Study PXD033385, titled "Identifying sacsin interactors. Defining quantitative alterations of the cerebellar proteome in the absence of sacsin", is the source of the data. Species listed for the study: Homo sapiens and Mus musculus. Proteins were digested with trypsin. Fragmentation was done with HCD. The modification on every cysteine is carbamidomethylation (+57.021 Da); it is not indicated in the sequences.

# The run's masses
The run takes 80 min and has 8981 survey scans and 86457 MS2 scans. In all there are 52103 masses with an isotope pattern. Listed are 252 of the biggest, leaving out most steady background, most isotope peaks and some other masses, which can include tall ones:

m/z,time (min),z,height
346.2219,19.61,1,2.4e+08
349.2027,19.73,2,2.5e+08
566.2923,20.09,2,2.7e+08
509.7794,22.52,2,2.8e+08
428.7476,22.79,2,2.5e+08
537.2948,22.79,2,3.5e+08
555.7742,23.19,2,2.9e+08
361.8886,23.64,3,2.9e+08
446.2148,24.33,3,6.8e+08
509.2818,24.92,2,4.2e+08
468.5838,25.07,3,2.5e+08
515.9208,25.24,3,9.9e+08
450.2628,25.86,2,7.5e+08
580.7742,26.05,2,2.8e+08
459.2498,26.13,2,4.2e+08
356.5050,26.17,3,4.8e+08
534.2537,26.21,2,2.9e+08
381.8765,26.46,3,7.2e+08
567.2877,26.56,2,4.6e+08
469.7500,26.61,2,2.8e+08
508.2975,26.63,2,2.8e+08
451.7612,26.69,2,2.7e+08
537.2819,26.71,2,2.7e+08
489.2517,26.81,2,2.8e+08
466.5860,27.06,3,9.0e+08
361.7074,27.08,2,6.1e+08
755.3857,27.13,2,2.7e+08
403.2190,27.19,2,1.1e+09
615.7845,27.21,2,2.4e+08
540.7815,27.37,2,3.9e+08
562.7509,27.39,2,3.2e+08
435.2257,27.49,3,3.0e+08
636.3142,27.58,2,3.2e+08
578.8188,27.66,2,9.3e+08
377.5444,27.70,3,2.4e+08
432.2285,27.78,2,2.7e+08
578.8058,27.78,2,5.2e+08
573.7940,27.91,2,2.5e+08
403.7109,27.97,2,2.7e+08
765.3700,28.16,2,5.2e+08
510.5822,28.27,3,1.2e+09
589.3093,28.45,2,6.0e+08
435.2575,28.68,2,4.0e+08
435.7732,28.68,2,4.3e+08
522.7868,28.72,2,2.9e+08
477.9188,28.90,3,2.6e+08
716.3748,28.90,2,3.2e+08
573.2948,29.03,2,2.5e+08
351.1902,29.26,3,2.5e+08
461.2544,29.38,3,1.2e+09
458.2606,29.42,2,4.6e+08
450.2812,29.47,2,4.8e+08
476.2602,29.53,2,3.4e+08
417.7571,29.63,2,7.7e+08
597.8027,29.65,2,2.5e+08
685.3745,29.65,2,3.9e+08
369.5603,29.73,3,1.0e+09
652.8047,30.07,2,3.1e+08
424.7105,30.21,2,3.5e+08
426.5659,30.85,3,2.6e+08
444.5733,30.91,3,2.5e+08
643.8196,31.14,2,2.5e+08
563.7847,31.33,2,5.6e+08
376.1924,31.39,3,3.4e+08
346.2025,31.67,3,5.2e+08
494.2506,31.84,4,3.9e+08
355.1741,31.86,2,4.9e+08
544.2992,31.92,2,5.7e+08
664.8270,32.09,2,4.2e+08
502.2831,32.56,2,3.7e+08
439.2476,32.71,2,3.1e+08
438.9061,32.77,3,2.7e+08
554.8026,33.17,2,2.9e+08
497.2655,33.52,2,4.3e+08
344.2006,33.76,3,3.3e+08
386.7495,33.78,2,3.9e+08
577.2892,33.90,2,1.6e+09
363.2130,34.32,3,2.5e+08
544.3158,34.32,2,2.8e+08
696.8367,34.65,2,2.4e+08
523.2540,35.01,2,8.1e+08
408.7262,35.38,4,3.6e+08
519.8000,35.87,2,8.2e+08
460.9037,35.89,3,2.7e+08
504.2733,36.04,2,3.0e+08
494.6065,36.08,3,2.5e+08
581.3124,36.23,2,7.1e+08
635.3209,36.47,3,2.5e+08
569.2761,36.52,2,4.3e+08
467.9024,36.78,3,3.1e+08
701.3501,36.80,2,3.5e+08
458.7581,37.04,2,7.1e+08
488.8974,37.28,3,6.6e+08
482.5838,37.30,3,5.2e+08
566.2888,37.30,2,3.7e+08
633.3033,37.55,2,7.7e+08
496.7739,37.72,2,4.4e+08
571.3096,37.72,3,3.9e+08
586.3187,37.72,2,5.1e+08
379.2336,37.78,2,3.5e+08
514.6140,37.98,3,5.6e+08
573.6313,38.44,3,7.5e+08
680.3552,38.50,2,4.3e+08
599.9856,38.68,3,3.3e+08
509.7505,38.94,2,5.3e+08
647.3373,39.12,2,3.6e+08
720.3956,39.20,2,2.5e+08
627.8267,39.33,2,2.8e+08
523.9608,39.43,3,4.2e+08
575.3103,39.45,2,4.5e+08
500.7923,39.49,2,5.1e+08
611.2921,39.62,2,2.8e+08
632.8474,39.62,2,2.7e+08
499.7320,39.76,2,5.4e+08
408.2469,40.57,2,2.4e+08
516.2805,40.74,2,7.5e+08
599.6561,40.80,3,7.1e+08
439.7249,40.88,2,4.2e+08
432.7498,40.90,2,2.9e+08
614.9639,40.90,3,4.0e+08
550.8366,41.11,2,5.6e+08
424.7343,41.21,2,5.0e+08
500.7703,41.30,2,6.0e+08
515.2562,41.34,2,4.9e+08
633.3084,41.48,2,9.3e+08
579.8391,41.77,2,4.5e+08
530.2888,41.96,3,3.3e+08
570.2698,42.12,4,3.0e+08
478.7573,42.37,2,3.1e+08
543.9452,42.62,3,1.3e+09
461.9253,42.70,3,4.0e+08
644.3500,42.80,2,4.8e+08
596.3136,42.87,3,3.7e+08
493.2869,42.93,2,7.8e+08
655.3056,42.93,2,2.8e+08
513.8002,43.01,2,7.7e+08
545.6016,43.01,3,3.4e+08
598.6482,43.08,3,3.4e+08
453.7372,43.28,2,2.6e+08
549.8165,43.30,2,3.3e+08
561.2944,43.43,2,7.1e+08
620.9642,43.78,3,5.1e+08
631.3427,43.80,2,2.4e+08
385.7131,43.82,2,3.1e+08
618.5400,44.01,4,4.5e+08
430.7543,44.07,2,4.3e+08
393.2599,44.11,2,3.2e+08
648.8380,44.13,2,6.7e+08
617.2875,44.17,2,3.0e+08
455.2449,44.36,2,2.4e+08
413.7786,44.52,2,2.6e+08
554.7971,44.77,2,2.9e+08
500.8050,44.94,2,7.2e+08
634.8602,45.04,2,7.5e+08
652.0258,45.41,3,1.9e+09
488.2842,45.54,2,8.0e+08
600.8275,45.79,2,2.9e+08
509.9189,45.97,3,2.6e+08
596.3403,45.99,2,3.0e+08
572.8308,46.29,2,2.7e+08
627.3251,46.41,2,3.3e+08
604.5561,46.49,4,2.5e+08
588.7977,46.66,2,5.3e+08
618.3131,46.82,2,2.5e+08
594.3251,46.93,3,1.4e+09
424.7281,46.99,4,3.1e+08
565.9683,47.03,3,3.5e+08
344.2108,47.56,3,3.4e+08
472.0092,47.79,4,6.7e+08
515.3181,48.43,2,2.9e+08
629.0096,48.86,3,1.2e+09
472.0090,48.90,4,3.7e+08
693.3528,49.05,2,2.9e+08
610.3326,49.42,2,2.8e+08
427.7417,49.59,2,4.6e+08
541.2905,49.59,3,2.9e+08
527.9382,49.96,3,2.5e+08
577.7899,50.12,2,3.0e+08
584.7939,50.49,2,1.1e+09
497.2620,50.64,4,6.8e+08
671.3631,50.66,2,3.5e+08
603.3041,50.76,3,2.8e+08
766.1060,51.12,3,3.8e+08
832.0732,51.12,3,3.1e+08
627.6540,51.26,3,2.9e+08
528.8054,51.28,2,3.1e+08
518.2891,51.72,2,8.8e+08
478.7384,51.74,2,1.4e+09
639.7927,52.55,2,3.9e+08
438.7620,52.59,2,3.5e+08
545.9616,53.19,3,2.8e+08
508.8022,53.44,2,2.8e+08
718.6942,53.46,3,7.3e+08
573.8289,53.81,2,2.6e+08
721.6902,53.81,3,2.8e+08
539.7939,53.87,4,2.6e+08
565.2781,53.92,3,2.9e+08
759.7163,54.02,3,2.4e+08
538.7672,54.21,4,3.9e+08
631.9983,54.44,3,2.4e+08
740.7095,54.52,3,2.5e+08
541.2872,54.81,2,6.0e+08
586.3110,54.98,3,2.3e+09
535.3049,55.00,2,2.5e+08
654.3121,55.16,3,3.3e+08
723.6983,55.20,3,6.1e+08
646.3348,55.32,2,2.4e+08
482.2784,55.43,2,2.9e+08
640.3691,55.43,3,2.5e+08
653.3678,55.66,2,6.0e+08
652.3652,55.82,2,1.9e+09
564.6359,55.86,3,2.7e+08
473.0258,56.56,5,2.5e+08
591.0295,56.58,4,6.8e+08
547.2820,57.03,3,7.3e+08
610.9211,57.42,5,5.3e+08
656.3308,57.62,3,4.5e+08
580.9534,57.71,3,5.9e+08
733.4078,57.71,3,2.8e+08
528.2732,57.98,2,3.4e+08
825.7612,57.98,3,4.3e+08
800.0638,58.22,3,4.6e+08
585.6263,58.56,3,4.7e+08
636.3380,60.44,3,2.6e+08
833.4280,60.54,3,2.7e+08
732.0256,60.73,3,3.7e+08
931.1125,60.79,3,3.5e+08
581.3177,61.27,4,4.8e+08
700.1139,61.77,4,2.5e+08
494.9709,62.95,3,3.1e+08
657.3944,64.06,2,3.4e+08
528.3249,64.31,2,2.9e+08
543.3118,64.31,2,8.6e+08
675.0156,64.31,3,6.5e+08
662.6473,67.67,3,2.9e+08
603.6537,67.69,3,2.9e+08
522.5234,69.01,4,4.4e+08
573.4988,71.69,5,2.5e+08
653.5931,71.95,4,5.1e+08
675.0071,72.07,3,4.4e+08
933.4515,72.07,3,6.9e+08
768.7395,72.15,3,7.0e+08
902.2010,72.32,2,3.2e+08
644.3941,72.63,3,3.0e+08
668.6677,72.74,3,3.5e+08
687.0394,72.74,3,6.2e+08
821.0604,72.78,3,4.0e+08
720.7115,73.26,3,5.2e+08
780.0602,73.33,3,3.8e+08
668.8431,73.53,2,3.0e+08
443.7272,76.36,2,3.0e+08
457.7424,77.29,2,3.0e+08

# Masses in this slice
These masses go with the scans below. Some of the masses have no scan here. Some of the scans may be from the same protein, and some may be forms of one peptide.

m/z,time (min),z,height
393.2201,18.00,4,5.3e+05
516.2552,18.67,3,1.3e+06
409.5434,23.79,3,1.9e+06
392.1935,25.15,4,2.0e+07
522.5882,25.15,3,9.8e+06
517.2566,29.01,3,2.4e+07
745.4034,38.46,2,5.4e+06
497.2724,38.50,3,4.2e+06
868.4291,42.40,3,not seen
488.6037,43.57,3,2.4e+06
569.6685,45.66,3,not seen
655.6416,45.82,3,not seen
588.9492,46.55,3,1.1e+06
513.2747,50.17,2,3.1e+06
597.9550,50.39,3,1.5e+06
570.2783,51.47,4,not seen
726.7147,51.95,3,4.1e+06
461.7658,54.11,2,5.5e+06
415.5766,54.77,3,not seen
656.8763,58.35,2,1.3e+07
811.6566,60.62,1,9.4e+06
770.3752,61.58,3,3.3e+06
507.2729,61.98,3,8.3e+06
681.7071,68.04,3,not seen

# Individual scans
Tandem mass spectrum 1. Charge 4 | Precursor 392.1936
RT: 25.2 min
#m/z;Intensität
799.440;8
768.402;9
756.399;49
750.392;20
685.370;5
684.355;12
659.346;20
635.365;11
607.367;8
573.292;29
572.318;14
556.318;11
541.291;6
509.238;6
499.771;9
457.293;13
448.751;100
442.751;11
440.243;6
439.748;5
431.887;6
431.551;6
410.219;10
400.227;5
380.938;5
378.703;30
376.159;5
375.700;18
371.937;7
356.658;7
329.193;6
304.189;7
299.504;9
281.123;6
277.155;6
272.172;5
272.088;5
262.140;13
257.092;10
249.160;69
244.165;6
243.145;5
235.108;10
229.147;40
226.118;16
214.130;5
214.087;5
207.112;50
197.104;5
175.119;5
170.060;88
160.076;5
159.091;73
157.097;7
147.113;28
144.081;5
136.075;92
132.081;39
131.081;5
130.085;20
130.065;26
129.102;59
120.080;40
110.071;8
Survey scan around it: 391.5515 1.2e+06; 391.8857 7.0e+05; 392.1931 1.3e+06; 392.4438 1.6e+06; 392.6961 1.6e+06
Possible peptides:
#1 WSFM[Oxidation]NKPSDGRPK	99%
Ion assignments: 120.080: imm. F | 129.102: y1-H2O | 130.085: y1-NH3 | 147.113: y1 | 159.091: imm. W | 229.147: y4²⁺ | 244.165: y2 | 378.703: y7²⁺ | 431.551: y11³⁺ | 431.887: y11³⁺ isotope | 442.751: y8²⁺ | 457.293: y4 | 499.771: y9²⁺ | 541.291: y10-CH4SO²⁺ | 572.318: y5 | 573.292: y10²⁺ | 659.346: y6 | 756.399: y7

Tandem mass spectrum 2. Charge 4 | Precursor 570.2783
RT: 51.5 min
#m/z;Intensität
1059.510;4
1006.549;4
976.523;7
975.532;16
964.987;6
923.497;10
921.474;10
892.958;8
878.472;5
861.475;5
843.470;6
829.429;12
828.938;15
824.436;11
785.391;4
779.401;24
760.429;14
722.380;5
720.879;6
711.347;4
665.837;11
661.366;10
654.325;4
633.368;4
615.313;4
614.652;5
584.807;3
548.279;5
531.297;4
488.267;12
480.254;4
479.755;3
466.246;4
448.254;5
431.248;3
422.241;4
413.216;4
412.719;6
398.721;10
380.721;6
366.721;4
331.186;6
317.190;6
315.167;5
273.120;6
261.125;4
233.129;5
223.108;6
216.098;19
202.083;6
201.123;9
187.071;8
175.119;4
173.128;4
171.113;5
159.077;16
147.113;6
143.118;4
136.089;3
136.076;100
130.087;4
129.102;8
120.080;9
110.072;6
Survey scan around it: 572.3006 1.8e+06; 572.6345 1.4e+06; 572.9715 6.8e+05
Possible peptides:
#1 DAYSGGAVNLYHVREDGWIR	99%
Ion assignments: 110.072: imm. H | 136.076: imm. Y | 143.118: int AV-CO | 159.077: a2 | 171.113: int AV | 175.119: y1 | 187.071: b2 | 202.083: int SGG | 273.120: int SGGA | 466.246: y7²⁺ | 531.297: y4 | 614.652: y16³⁺ | 665.837: y10²⁺ | 722.380: y11²⁺ | 779.401: y12²⁺ | 828.938: y13²⁺ | 892.958: y15²⁺ | 921.474: y16²⁺ | 964.987: y17²⁺

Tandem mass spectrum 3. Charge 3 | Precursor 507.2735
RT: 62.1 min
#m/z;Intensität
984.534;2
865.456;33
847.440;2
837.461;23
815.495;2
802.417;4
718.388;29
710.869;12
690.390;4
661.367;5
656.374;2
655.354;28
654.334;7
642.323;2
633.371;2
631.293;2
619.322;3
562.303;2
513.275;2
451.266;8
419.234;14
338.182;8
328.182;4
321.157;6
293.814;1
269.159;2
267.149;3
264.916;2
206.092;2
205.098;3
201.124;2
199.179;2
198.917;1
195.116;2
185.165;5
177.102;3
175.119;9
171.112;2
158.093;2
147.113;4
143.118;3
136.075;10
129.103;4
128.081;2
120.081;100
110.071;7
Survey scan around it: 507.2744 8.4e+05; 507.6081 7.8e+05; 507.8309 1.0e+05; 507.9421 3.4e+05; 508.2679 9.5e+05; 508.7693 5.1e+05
Possible peptides:
#1 VLRYEGFFGLYR	99%
Ion assignments: 120.081: imm. F | 136.075: imm. Y | 143.118: int GL-CO | 158.093: y1-NH3 | 171.112: int GL | 175.119: y1 | 177.102: int GF-CO | 185.165: a2 | 205.098: int GF | 321.157: y2-NH3 | 328.182: y5²⁺ | 338.182: y2 | 451.266: y3 | 633.371: a5 | 654.334: y10²⁺ | 655.354: y5 | 661.367: b5 | 690.390: a6 | 710.869: y11²⁺ | 718.388: b6 | 802.417: y6 | 837.461: a7 | 847.440: b7-H2O | 865.456: b7

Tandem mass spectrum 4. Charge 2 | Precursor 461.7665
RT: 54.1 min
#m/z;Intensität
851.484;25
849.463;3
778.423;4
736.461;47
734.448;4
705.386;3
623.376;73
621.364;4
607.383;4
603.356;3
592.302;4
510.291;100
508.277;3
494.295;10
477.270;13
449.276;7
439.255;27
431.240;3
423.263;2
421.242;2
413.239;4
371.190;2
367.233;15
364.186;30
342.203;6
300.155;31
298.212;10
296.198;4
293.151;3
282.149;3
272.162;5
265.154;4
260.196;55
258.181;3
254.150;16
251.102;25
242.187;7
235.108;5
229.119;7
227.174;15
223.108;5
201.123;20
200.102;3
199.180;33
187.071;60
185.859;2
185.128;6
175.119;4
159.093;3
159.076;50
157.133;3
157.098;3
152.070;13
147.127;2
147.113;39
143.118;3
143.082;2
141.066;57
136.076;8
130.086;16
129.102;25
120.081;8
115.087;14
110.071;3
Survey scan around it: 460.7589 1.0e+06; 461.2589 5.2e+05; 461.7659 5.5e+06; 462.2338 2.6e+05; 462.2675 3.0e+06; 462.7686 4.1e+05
Possible peptides: unknown

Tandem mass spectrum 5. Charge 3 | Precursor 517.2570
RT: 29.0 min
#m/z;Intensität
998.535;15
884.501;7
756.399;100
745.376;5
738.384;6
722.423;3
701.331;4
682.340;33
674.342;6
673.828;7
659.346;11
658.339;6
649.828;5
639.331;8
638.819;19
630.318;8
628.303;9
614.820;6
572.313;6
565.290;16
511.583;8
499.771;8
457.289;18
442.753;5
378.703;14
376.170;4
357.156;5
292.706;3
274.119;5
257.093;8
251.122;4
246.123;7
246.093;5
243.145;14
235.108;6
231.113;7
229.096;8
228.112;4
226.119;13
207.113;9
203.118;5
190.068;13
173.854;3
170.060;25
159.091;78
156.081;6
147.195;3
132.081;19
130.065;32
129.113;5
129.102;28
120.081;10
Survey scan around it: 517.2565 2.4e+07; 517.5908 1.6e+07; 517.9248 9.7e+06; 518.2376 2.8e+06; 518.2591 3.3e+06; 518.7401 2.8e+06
Compared with scan 1, the neutral mass is about 16.00 Da lighter. Recurring here: that scan's y4, y5, y6, y7, y7²⁺, y8²⁺ and y9²⁺. Moved by the same mass, divided by the ion's charge: that scan's y10²⁺ to 565.290.
Possible peptides:
#1 WSFMNKPSDGRPK	99%
Ion assignments: 120.081: imm. F | 129.102: y1-H2O | 129.113: imm. R | 159.091: imm. W | 207.113: int SF-CO | 235.108: int SF | 243.145: int NK | 246.123: a2 | 274.119: b2 | 378.703: y7²⁺ | 442.753: y8²⁺ | 457.289: y4 | 499.771: y9²⁺ | 511.583: prec-NH3³⁺ | 565.290: y10²⁺ | 572.313: y5 | 630.318: y11-NH3²⁺ | 638.819: y11²⁺ | 659.346: y6 | 673.828: y12-NH3²⁺ | 682.340: y12²⁺ | 738.384: y7-H2O | 756.399: y7 | 884.501: y8 | 998.535: y9

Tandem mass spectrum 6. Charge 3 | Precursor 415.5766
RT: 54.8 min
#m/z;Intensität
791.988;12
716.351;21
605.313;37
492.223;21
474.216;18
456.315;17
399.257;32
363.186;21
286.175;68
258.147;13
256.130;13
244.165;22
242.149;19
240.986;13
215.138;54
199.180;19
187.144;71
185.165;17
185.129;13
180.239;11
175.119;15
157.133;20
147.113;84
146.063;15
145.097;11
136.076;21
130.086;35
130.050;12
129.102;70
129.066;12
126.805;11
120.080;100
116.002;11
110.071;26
Possible peptides:
#1 TLAILQIESEK	90%
Ion assignments: 129.102: y1-H2O | 130.086: y1-NH3 | 147.113: y1 | 157.133: int LA-CO | 185.129: int LA | 187.144: a2 | 215.138: b2 | 242.149: int LQ | 258.147: y2-H2O | 286.175: b3 | 363.186: y3 | 399.257: b4 | 474.216: y4-H2O | 492.223: y4 | 605.313: y5 | 716.351: y6-NH3

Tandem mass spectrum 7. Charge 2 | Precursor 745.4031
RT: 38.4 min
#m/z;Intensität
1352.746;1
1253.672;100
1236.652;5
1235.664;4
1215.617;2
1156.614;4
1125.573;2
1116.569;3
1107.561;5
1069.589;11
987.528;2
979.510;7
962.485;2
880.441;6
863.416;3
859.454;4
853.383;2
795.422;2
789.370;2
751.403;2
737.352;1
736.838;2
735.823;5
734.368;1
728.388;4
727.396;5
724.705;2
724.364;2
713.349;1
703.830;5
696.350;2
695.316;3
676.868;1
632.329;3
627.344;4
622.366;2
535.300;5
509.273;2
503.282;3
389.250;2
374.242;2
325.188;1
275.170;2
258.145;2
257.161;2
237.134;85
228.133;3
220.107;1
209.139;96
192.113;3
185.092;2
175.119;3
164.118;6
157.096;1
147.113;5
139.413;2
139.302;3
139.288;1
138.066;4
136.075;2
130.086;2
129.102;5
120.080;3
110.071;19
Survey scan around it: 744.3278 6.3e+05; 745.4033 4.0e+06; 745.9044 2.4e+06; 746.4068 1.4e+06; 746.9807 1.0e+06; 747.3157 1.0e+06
Possible peptides:
#1 HVPSPLNLEEVQK	99%
Ion assignments: 110.071: imm. H | 129.102: y1-H2O | 130.086: y1-NH3 | 147.113: y1 | 157.096: int PS-CO | 185.092: int PS | 209.139: a2 | 228.133: int LN | 237.134: b2 | 257.161: y2-H2O | 258.145: y2-NH3 | 275.170: y2 | 325.188: int PLN | 374.242: y3 | 503.282: y4 | 509.273: int PSPLN | 535.300: y9²⁺ | 627.344: y11²⁺ | 632.329: y5 | 676.868: y12²⁺ | 727.396: b7-H2O | 728.388: y6-NH3 | 859.454: y7 | 987.528: b9 | 1069.589: y9 | 1116.569: b10 | 1156.614: y10 | 1215.617: b11 | 1235.664: y11-H2O | 1236.652: y11-NH3 | 1253.672: y11 | 1352.746: y12

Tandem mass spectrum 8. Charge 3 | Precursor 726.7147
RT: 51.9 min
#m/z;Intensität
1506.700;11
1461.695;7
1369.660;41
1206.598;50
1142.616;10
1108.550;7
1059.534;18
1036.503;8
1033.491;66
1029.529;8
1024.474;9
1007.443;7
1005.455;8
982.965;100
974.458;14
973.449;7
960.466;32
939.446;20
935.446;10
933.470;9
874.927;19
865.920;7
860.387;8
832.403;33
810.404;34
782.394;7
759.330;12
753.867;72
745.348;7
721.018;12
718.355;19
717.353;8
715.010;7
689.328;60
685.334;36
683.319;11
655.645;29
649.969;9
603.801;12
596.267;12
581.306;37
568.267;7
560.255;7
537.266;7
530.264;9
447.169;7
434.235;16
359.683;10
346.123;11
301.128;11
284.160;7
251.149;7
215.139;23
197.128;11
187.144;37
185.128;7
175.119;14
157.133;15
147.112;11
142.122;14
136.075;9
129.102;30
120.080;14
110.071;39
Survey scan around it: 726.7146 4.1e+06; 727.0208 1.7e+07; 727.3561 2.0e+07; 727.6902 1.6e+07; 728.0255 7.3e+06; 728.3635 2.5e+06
Possible peptides:
#1 ALQQVRFEGLTGNVQFNEK	90%
Ion assignments: 120.080: imm. F | 129.102: y1-H2O | 147.112: y1 | 157.133: a2 | 185.128: b2 | 537.266: y4 | 603.801: y11²⁺ | 933.470: y16²⁺ | 935.446: y8 | 1029.529: b9 | 1036.503: y9 | 1142.616: b10 | 1206.598: y11
Likely interfering peptide: ITSEELHYFVQNHFTSAR/3 at m/z 727.02, with 175.119: y1 | 215.139: b2 | 718.355: y6 | 832.403: y7 | 973.449: b8 | 1461.695: b12 | 1506.700: y12

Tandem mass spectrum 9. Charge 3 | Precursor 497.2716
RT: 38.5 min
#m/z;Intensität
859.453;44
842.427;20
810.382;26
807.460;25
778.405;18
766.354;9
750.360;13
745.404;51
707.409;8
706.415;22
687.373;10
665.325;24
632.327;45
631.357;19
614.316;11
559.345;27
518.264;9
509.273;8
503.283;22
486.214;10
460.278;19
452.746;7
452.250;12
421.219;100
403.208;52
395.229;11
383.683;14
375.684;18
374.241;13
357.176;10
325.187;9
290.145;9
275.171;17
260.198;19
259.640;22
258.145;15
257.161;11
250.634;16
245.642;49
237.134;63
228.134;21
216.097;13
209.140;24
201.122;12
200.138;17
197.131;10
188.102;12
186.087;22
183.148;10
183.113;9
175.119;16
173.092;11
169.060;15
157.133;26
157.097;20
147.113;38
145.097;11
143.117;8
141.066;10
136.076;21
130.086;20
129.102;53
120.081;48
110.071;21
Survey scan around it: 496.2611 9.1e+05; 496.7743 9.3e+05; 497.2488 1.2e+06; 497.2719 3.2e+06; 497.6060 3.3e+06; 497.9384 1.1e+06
Same neutral mass as scan 7, in a different charge state and at about the same time. The peaks in common include scan 7's b2, y1, y2, y3, y4, y5 and y7.
Possible peptides:
#1 HVPSPLNLEEVQK	99%
Ion assignments: 110.071: imm. H | 129.102: y1-H2O | 130.086: y1-NH3 | 147.113: y1 | 197.131: int VP | 200.138: int LN-CO | 209.140: a2 | 228.134: int LN | 237.134: b2 | 250.634: b5-H2O²⁺ | 257.161: y2-H2O | 258.145: y2-NH3 | 259.640: b5²⁺ | 275.171: y2 | 325.187: int PLN | 357.176: int NLE | 374.241: y3 | 395.229: int PSPL | 403.208: b4-H2O | 421.219: b4 | 503.283: y4 | 509.273: int PSPLN | 614.316: y5-H2O | 631.357: b6 | 632.327: y5 | 745.404: b7 | 842.427: y7-NH3 | 859.453: y7
Likely interfering peptide: ANTFVAELK/2 at m/z 496.77, with 186.087: b2 | 260.198: y2 | 460.278: y4 | 559.345: y5 | 706.415: y6 | 807.460: y7

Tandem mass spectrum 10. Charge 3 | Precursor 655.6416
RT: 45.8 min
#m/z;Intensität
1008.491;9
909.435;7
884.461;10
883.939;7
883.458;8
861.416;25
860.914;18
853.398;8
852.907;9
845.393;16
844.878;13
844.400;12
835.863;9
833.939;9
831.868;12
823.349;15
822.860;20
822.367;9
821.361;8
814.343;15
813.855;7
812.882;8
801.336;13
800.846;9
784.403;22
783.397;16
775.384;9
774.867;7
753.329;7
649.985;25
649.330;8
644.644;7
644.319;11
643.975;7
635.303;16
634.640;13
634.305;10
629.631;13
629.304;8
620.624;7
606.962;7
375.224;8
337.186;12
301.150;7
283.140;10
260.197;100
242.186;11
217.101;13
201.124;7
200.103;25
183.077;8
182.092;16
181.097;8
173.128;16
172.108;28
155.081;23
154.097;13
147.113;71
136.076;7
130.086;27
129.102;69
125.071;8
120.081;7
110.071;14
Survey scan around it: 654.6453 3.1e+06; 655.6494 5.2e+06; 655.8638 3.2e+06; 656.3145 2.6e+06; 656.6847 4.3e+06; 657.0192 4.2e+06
Possible peptides:
#1 M[Oxidation]PPDYISHFQEQTDLK	90%
Ion assignments: 110.071: imm. H | 120.081: imm. F | 129.102: y1-H2O | 130.086: y1-NH3 | 136.076: imm. Y | 147.113: y1 | 181.097: b2-CH4SO | 217.101: a2 | 242.186: y2-H2O | 260.197: y2 | 375.224: y3 | 634.305: prec-CH4SO³⁺ | 634.640: prec-CH4SO³⁺ isotope | 844.400: y7-NH3 | 860.914: y14²⁺ | 861.416: y7 | 909.435: y15²⁺ | 1008.491: y8

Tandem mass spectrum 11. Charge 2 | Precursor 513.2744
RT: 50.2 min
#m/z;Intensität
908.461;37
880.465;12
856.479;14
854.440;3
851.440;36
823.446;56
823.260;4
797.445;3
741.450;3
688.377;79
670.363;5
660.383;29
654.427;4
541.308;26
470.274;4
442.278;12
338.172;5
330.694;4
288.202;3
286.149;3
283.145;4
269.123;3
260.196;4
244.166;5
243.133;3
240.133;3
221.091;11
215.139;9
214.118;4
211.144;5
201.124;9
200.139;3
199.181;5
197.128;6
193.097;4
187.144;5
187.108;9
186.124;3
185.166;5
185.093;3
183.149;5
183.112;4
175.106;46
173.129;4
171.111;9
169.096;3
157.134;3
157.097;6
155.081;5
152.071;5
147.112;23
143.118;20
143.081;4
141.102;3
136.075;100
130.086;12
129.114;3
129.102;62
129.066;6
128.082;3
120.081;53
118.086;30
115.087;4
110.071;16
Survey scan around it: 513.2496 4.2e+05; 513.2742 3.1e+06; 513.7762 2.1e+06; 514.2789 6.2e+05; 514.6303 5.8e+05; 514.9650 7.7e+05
Possible peptides:
#1 ERLAAFYGV	99%
Ion assignments: 115.087: int AA-CO | 118.086: y1 | 120.081: imm. F | 129.114: imm. R | 136.075: imm. Y | 143.081: int AA | 157.097: y2-H2O | 175.106: y2 | 193.097: int YG-CO | 221.091: int YG | 269.123: b2-NH3 | 286.149: b2 | 338.172: y3 | 442.278: a4 | 470.274: b4 | 541.308: b5 | 660.383: a6 | 670.363: b6-H2O | 688.377: b6 | 823.446: a7 | 851.440: b7 | 880.465: a8 | 908.461: b8

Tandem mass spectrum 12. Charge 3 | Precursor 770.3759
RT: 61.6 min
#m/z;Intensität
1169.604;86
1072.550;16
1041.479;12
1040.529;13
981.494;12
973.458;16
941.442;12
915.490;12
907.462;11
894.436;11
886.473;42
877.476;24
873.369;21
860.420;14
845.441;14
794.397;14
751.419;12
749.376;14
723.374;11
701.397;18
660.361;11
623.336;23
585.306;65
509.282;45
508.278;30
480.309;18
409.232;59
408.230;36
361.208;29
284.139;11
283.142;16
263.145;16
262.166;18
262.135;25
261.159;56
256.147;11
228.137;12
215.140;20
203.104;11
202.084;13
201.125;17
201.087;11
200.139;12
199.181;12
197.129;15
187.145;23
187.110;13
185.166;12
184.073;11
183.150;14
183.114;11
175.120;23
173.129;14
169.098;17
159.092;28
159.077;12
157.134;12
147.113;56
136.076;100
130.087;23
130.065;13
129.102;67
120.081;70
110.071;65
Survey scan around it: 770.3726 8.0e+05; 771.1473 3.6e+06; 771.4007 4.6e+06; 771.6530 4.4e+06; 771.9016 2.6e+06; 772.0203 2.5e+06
Possible peptides:
#1 GNAGDCLANPAVPWGQGIDIQR	90%
Ion assignments: 159.092: imm. W | 175.120: y1 | 585.306: y10²⁺ | 701.397: y6 | 886.473: y8 | 1072.550: y9 | 1169.604: y10

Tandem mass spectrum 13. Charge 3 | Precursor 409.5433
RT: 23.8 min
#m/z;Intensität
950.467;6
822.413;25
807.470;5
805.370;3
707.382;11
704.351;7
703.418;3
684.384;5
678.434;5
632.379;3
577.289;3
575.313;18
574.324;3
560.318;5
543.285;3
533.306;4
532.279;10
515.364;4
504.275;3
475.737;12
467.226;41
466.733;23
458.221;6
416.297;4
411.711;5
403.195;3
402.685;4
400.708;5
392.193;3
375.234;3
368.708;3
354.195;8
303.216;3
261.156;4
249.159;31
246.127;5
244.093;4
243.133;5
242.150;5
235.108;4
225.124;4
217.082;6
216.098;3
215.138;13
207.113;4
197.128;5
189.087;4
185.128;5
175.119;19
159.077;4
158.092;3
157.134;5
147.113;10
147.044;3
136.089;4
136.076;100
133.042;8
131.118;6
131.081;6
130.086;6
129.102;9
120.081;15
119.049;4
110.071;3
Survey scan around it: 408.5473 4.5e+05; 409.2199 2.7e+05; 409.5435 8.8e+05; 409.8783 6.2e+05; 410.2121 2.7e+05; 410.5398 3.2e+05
Possible peptides:
#1 YIQDFQREK	99%
Ion assignments: 120.081: imm. F | 129.102: y1-H2O | 130.086: y1-NH3 | 136.076: imm. Y | 147.113: y1 | 216.098: int QD-CO | 242.150: int IQ | 244.093: int QD | 249.159: a2 | 354.195: y5²⁺ | 403.195: y6-NH3²⁺ | 411.711: y6²⁺ | 466.733: y7-H2O²⁺ | 467.226: b7-H2O²⁺ | 475.737: y7²⁺ | 532.279: y8²⁺ | 543.285: y4-NH3 | 560.318: y4 | 707.382: y5 | 822.413: y6 | 950.467: y7

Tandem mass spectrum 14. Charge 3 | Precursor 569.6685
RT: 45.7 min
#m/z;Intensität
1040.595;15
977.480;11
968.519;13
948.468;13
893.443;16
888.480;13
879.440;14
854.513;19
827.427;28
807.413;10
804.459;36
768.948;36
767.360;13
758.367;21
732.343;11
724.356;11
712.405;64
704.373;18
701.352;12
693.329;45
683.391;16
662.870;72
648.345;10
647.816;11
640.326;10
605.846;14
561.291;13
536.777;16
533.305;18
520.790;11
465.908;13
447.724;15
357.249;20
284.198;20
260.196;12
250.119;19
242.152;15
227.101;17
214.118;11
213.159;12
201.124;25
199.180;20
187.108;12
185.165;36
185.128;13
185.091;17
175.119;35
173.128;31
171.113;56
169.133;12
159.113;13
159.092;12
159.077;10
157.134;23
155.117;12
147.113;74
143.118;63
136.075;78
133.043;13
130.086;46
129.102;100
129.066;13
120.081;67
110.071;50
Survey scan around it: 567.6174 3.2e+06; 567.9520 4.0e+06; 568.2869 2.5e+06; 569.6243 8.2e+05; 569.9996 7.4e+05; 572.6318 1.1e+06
Possible peptides:
#1 VAIVNAVGNRLNEPLK	99%
Ion assignments: 129.102: y1-H2O | 130.086: y1-NH3 | 143.118: a2 | 147.113: y1 | 171.113: b2 | 260.196: y2 | 284.198: b3 | 357.249: y3 | 520.790: y9²⁺ | 605.846: y11²⁺ | 662.870: y12²⁺ | 712.405: y13²⁺ | 768.948: y14²⁺ | 804.459: y15²⁺ | 1040.595: y9

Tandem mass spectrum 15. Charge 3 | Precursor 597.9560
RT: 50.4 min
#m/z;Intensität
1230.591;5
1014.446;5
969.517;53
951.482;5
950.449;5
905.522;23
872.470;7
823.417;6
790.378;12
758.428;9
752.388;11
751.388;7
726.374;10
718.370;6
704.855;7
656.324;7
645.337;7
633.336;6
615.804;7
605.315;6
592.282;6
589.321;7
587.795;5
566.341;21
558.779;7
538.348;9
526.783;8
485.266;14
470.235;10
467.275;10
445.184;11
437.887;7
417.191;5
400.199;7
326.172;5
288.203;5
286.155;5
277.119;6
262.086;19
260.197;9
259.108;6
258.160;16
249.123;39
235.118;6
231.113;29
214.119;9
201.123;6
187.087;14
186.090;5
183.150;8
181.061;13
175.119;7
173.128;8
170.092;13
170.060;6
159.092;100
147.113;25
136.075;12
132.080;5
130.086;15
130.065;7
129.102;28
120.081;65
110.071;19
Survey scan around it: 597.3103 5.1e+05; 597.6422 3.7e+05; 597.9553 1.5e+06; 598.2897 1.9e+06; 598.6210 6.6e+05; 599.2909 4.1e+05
Possible peptides:
#1 EFWVNM[Oxidation]PNLM[Oxidation]THLK	99%
Ion assignments: 110.071: imm. H | 120.081: imm. F | 129.102: y1-H2O | 130.086: y1-NH3 | 147.113: y1 | 159.092: imm. W | 214.119: int VN | 249.123: a2 | 258.160: int WV-CO | 259.108: b2-H2O | 260.197: y2 | 262.086: int NM[Oxidation] | 277.119: b2 | 286.155: int WV | 400.199: int WVN | 445.184: b3-H2O | 485.266: y8²⁺ | 526.783: y9-CH4SO²⁺ | 558.779: y9²⁺ | 592.282: prec-NH3³⁺ | 615.804: y10²⁺ | 645.337: y5 | 656.324: y11-H2O²⁺ | 758.428: y6 | 872.470: y7 | 905.522: y8-CH4SO | 969.517: y8 | 1230.591: y10

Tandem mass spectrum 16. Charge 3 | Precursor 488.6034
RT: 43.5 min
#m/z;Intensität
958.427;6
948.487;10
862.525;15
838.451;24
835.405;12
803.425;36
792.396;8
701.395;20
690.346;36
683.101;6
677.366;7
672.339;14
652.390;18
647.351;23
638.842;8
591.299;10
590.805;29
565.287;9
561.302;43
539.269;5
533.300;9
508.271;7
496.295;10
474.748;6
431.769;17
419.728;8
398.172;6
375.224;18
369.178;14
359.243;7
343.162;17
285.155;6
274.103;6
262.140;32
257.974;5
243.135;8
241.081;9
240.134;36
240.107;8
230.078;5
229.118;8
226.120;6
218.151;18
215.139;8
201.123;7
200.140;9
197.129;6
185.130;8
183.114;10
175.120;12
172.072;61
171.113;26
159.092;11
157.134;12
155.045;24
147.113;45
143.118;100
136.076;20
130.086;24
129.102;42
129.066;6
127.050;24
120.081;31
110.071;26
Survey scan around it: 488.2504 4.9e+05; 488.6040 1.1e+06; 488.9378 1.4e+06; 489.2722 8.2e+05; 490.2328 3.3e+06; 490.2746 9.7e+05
Possible peptides:
#1 GLLDNLHQNIQAK	99%
Ion assignments: 110.071: imm. H | 129.102: y1-H2O | 130.086: y1-NH3 | 143.118: a2 | 147.113: y1 | 171.113: b2 | 200.140: y2-H2O | 201.123: y2-NH3 | 218.151: y2 | 343.162: int LDN | 419.728: y7²⁺ | 533.300: y9²⁺ | 590.805: y10²⁺ | 638.842: y11-NH3²⁺ | 647.351: y11²⁺ | 701.395: y6 | 838.451: y7

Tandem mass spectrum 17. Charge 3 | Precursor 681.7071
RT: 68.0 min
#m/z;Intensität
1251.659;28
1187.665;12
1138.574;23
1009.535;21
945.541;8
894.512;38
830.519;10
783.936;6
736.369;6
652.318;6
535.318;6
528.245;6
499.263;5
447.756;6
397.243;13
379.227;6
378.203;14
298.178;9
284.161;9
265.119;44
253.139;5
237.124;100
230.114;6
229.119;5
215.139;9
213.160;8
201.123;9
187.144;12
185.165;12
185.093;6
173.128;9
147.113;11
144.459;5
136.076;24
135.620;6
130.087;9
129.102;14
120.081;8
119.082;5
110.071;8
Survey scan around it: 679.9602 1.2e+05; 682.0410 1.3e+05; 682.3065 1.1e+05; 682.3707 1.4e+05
Possible peptides:
#1 TYIVTTILEDPYVM[Oxidation]LKK	99%
Ion assignments: 129.102: y1-H2O | 130.087: y1-NH3 | 136.076: imm. Y | 147.113: y1 | 173.128: int VT-CO | 185.165: int IV-CO | 187.144: int TI-CO | 201.123: int VT | 213.160: int IV | 215.139: int TI | 237.124: a2 | 265.119: b2 | 378.203: b3 | 447.756: y7²⁺ | 535.318: y4 | 783.936: y13²⁺ | 894.512: y7 | 945.541: y8-CH4SO | 1009.535: y8 | 1138.574: y9 | 1187.665: y10-CH4SO | 1251.659: y10

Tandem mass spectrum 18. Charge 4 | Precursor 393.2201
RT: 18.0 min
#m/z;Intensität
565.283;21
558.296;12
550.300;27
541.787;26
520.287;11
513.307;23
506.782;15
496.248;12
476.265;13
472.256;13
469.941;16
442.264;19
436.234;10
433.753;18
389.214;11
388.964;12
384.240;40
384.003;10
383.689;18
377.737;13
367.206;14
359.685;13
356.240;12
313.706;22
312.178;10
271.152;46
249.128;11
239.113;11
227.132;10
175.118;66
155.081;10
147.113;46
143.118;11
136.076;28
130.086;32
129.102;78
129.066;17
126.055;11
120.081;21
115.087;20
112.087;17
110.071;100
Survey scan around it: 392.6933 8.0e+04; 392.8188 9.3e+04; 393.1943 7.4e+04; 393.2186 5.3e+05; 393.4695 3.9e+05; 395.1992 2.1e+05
Possible peptides:
#1 RNLSSEEVARPRR	99%
Ion assignments: 112.087: imm. R-NH3 | 175.118: y1 | 227.132: b4-H2O²⁺ | 271.152: b2 | 356.240: a3 | 367.206: y9³⁺ | 377.737: y6²⁺ | 384.240: b3 | 388.964: prec-NH3⁴⁺ | 389.214: prec-NH3⁴⁺ isotope | 433.753: y7-NH3²⁺ | 442.264: y7²⁺ | 506.782: y8²⁺ | 541.787: y9-NH3²⁺ | 550.300: y9²⁺ | 558.296: b5

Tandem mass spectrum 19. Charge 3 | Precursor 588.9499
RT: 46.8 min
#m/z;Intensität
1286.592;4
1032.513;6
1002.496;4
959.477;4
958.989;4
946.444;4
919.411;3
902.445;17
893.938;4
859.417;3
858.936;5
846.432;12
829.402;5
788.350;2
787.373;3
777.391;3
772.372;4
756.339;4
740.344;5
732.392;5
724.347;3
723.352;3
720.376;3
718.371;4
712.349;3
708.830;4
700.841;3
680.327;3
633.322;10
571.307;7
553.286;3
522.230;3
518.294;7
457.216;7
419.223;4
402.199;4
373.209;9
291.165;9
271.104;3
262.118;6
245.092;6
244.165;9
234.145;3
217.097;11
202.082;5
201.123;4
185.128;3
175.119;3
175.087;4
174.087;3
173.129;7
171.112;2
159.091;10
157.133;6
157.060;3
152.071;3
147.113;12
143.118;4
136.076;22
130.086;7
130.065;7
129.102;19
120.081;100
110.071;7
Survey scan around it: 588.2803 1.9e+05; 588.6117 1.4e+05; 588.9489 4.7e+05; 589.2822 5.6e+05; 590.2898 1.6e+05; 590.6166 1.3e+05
Possible peptides:
#1 ARGDGPW[Oxidation]YQFPTPEK	60%
#2 ARGDGP[Oxidation]WYQFPTPEK	15%
Localization is not certain.
Ion assignments under the best match: 120.081: imm. F | 129.102: y1-H2O | 130.086: y1-NH3 | 136.076: imm. Y | 147.113: y1 | 159.091: imm. W | 373.209: y3 | 457.216: b5 | 571.307: y5 | 718.371: y6 | 756.339: b7 | 829.402: y7-NH3 | 846.432: y7 | 919.411: b8

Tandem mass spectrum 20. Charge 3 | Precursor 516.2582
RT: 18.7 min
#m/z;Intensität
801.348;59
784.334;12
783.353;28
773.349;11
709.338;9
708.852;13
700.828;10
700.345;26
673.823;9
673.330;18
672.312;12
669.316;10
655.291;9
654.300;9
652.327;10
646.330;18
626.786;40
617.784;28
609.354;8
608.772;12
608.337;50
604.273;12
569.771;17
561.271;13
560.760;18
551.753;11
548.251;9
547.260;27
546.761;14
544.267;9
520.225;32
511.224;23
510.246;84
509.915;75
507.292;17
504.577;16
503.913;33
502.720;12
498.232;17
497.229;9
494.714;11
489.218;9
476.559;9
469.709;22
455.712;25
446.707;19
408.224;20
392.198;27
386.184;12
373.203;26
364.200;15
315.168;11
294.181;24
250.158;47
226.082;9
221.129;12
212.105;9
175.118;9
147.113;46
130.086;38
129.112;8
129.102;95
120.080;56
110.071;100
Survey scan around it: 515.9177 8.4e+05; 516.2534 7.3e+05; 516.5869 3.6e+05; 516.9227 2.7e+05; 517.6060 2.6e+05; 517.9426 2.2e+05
Possible peptides:
#1 ENQRGSEHTVNFK with an M+1 precursor	90%
Ion assignments: 110.071: imm. H | 120.080: imm. F | 129.102: y1-H2O | 129.112: imm. R | 130.086: y1-NH3 | 147.113: y1 | 226.082: b2-H2O | 294.181: y2 | 315.168: int TVN | 364.200: y6-H2O²⁺ | 373.203: y6²⁺ | 408.224: y3 | 469.709: b8²⁺ | 507.292: y4 | 509.915: prec-H2O³⁺ | 510.246: prec-NH3³⁺ | 511.224: b4-NH3 | 520.225: b9²⁺ | 560.760: b10-H2O²⁺ | 569.771: b10²⁺ | 608.337: y5 | 617.784: b11-H2O²⁺ | 626.786: b11²⁺ | 654.300: b6-H2O | 700.345: y12-NH3²⁺ | 708.852: y12²⁺ | 773.349: a7 | 801.348: b7

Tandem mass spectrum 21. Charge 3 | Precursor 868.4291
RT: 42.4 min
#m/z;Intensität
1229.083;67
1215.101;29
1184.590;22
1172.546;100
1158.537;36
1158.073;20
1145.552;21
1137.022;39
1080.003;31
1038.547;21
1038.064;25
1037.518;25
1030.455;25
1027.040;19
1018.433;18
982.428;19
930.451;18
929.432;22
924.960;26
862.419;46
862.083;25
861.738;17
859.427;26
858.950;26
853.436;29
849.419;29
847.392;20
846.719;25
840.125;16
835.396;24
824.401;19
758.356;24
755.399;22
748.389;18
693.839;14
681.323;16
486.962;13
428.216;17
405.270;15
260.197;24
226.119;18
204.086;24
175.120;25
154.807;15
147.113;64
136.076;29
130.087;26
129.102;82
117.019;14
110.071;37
Possible peptides:
#1 LQRELDEATESNEAMGREVNALK	90%
Ion assignments: 129.102: y1-H2O | 130.087: y1-NH3 | 147.113: y1 | 260.197: y2 | 693.839: b12²⁺ | 755.399: b6 | 758.356: b13²⁺ | 862.419: prec-H2O³⁺ | 924.960: y17²⁺ | 1030.455: b18²⁺ | 1080.003: b19²⁺ | 1137.022: b20²⁺ | 1172.546: b21²⁺ | 1229.083: b22²⁺

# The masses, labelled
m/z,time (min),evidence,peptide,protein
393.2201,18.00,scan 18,RNLSSEEVARPRR,Sgip1
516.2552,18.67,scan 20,ENQRGSEHTVNFK with an M+1 precursor,Ca8
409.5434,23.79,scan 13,YIQDFQREK,Ubtf
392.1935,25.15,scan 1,WSFM[Oxidation]NKPSDGRPK,Ndufv1
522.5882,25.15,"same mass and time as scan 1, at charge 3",WSFM[Oxidation]NKPSDGRPK,Ndufv1
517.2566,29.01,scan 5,WSFMNKPSDGRPK,Ndufv1
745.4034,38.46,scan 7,HVPSPLNLEEVQK,Sgip1
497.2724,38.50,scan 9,HVPSPLNLEEVQK,Sgip1
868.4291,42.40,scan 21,LQRELDEATESNEAMGREVNALK,Myh11
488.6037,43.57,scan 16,GLLDNLHQNIQAK,Inpp4b
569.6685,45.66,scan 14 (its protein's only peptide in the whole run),VAIVNAVGNRLNEPLK,Fat3 (rests on one peptide)
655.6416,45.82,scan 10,M[Oxidation]PPDYISHFQEQTDLK,Inpp4b
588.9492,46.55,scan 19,ARGDGPW[Oxidation]YQFPTPEK (uncertain),"Ndufb5, if the peptide is right"
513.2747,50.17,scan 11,ERLAAFYGV,Tnpo1 (or a close relative)
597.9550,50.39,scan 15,EFWVNM[Oxidation]PNLM[Oxidation]THLK,Sgip1
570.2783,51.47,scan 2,DAYSGGAVNLYHVREDGWIR,Psmb5
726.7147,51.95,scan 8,ALQQVRFEGLTGNVQFNEK,Gria1
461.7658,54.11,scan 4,unknown,-
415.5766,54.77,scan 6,TLAILQIESEK,Ndufb5
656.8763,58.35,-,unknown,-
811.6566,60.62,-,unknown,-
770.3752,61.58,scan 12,GNAGDCLANPAVPWGQGIDIQR,Gria1
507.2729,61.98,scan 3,VLRYEGFFGLYR,Slc25a12 (or a close relative)
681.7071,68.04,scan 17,TYIVTTILEDPYVM[Oxidation]LKK,Gria1

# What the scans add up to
- Scans 7, 9, 15 and 18: 3 peptides of SH3-containing GRB2-like protein 3-interacting protein 1 (Sgip1, Q8VD37). These scans cover residues 166-178, 368-380 and 622-635 of its 806 residues.
- Scans 8, 12 and 17: 3 peptides of Glutamate receptor 1 (Gria1, P23818). These scans cover residues 318-358 and 408-424 of its 907 residues.
- Scans 10 and 16: 2 peptides of Type II inositol 3,4-bisphosphate 4-phosphatase (Inpp4b, Q6P1Y8). These scans cover residues 774-802 of its 924 residues.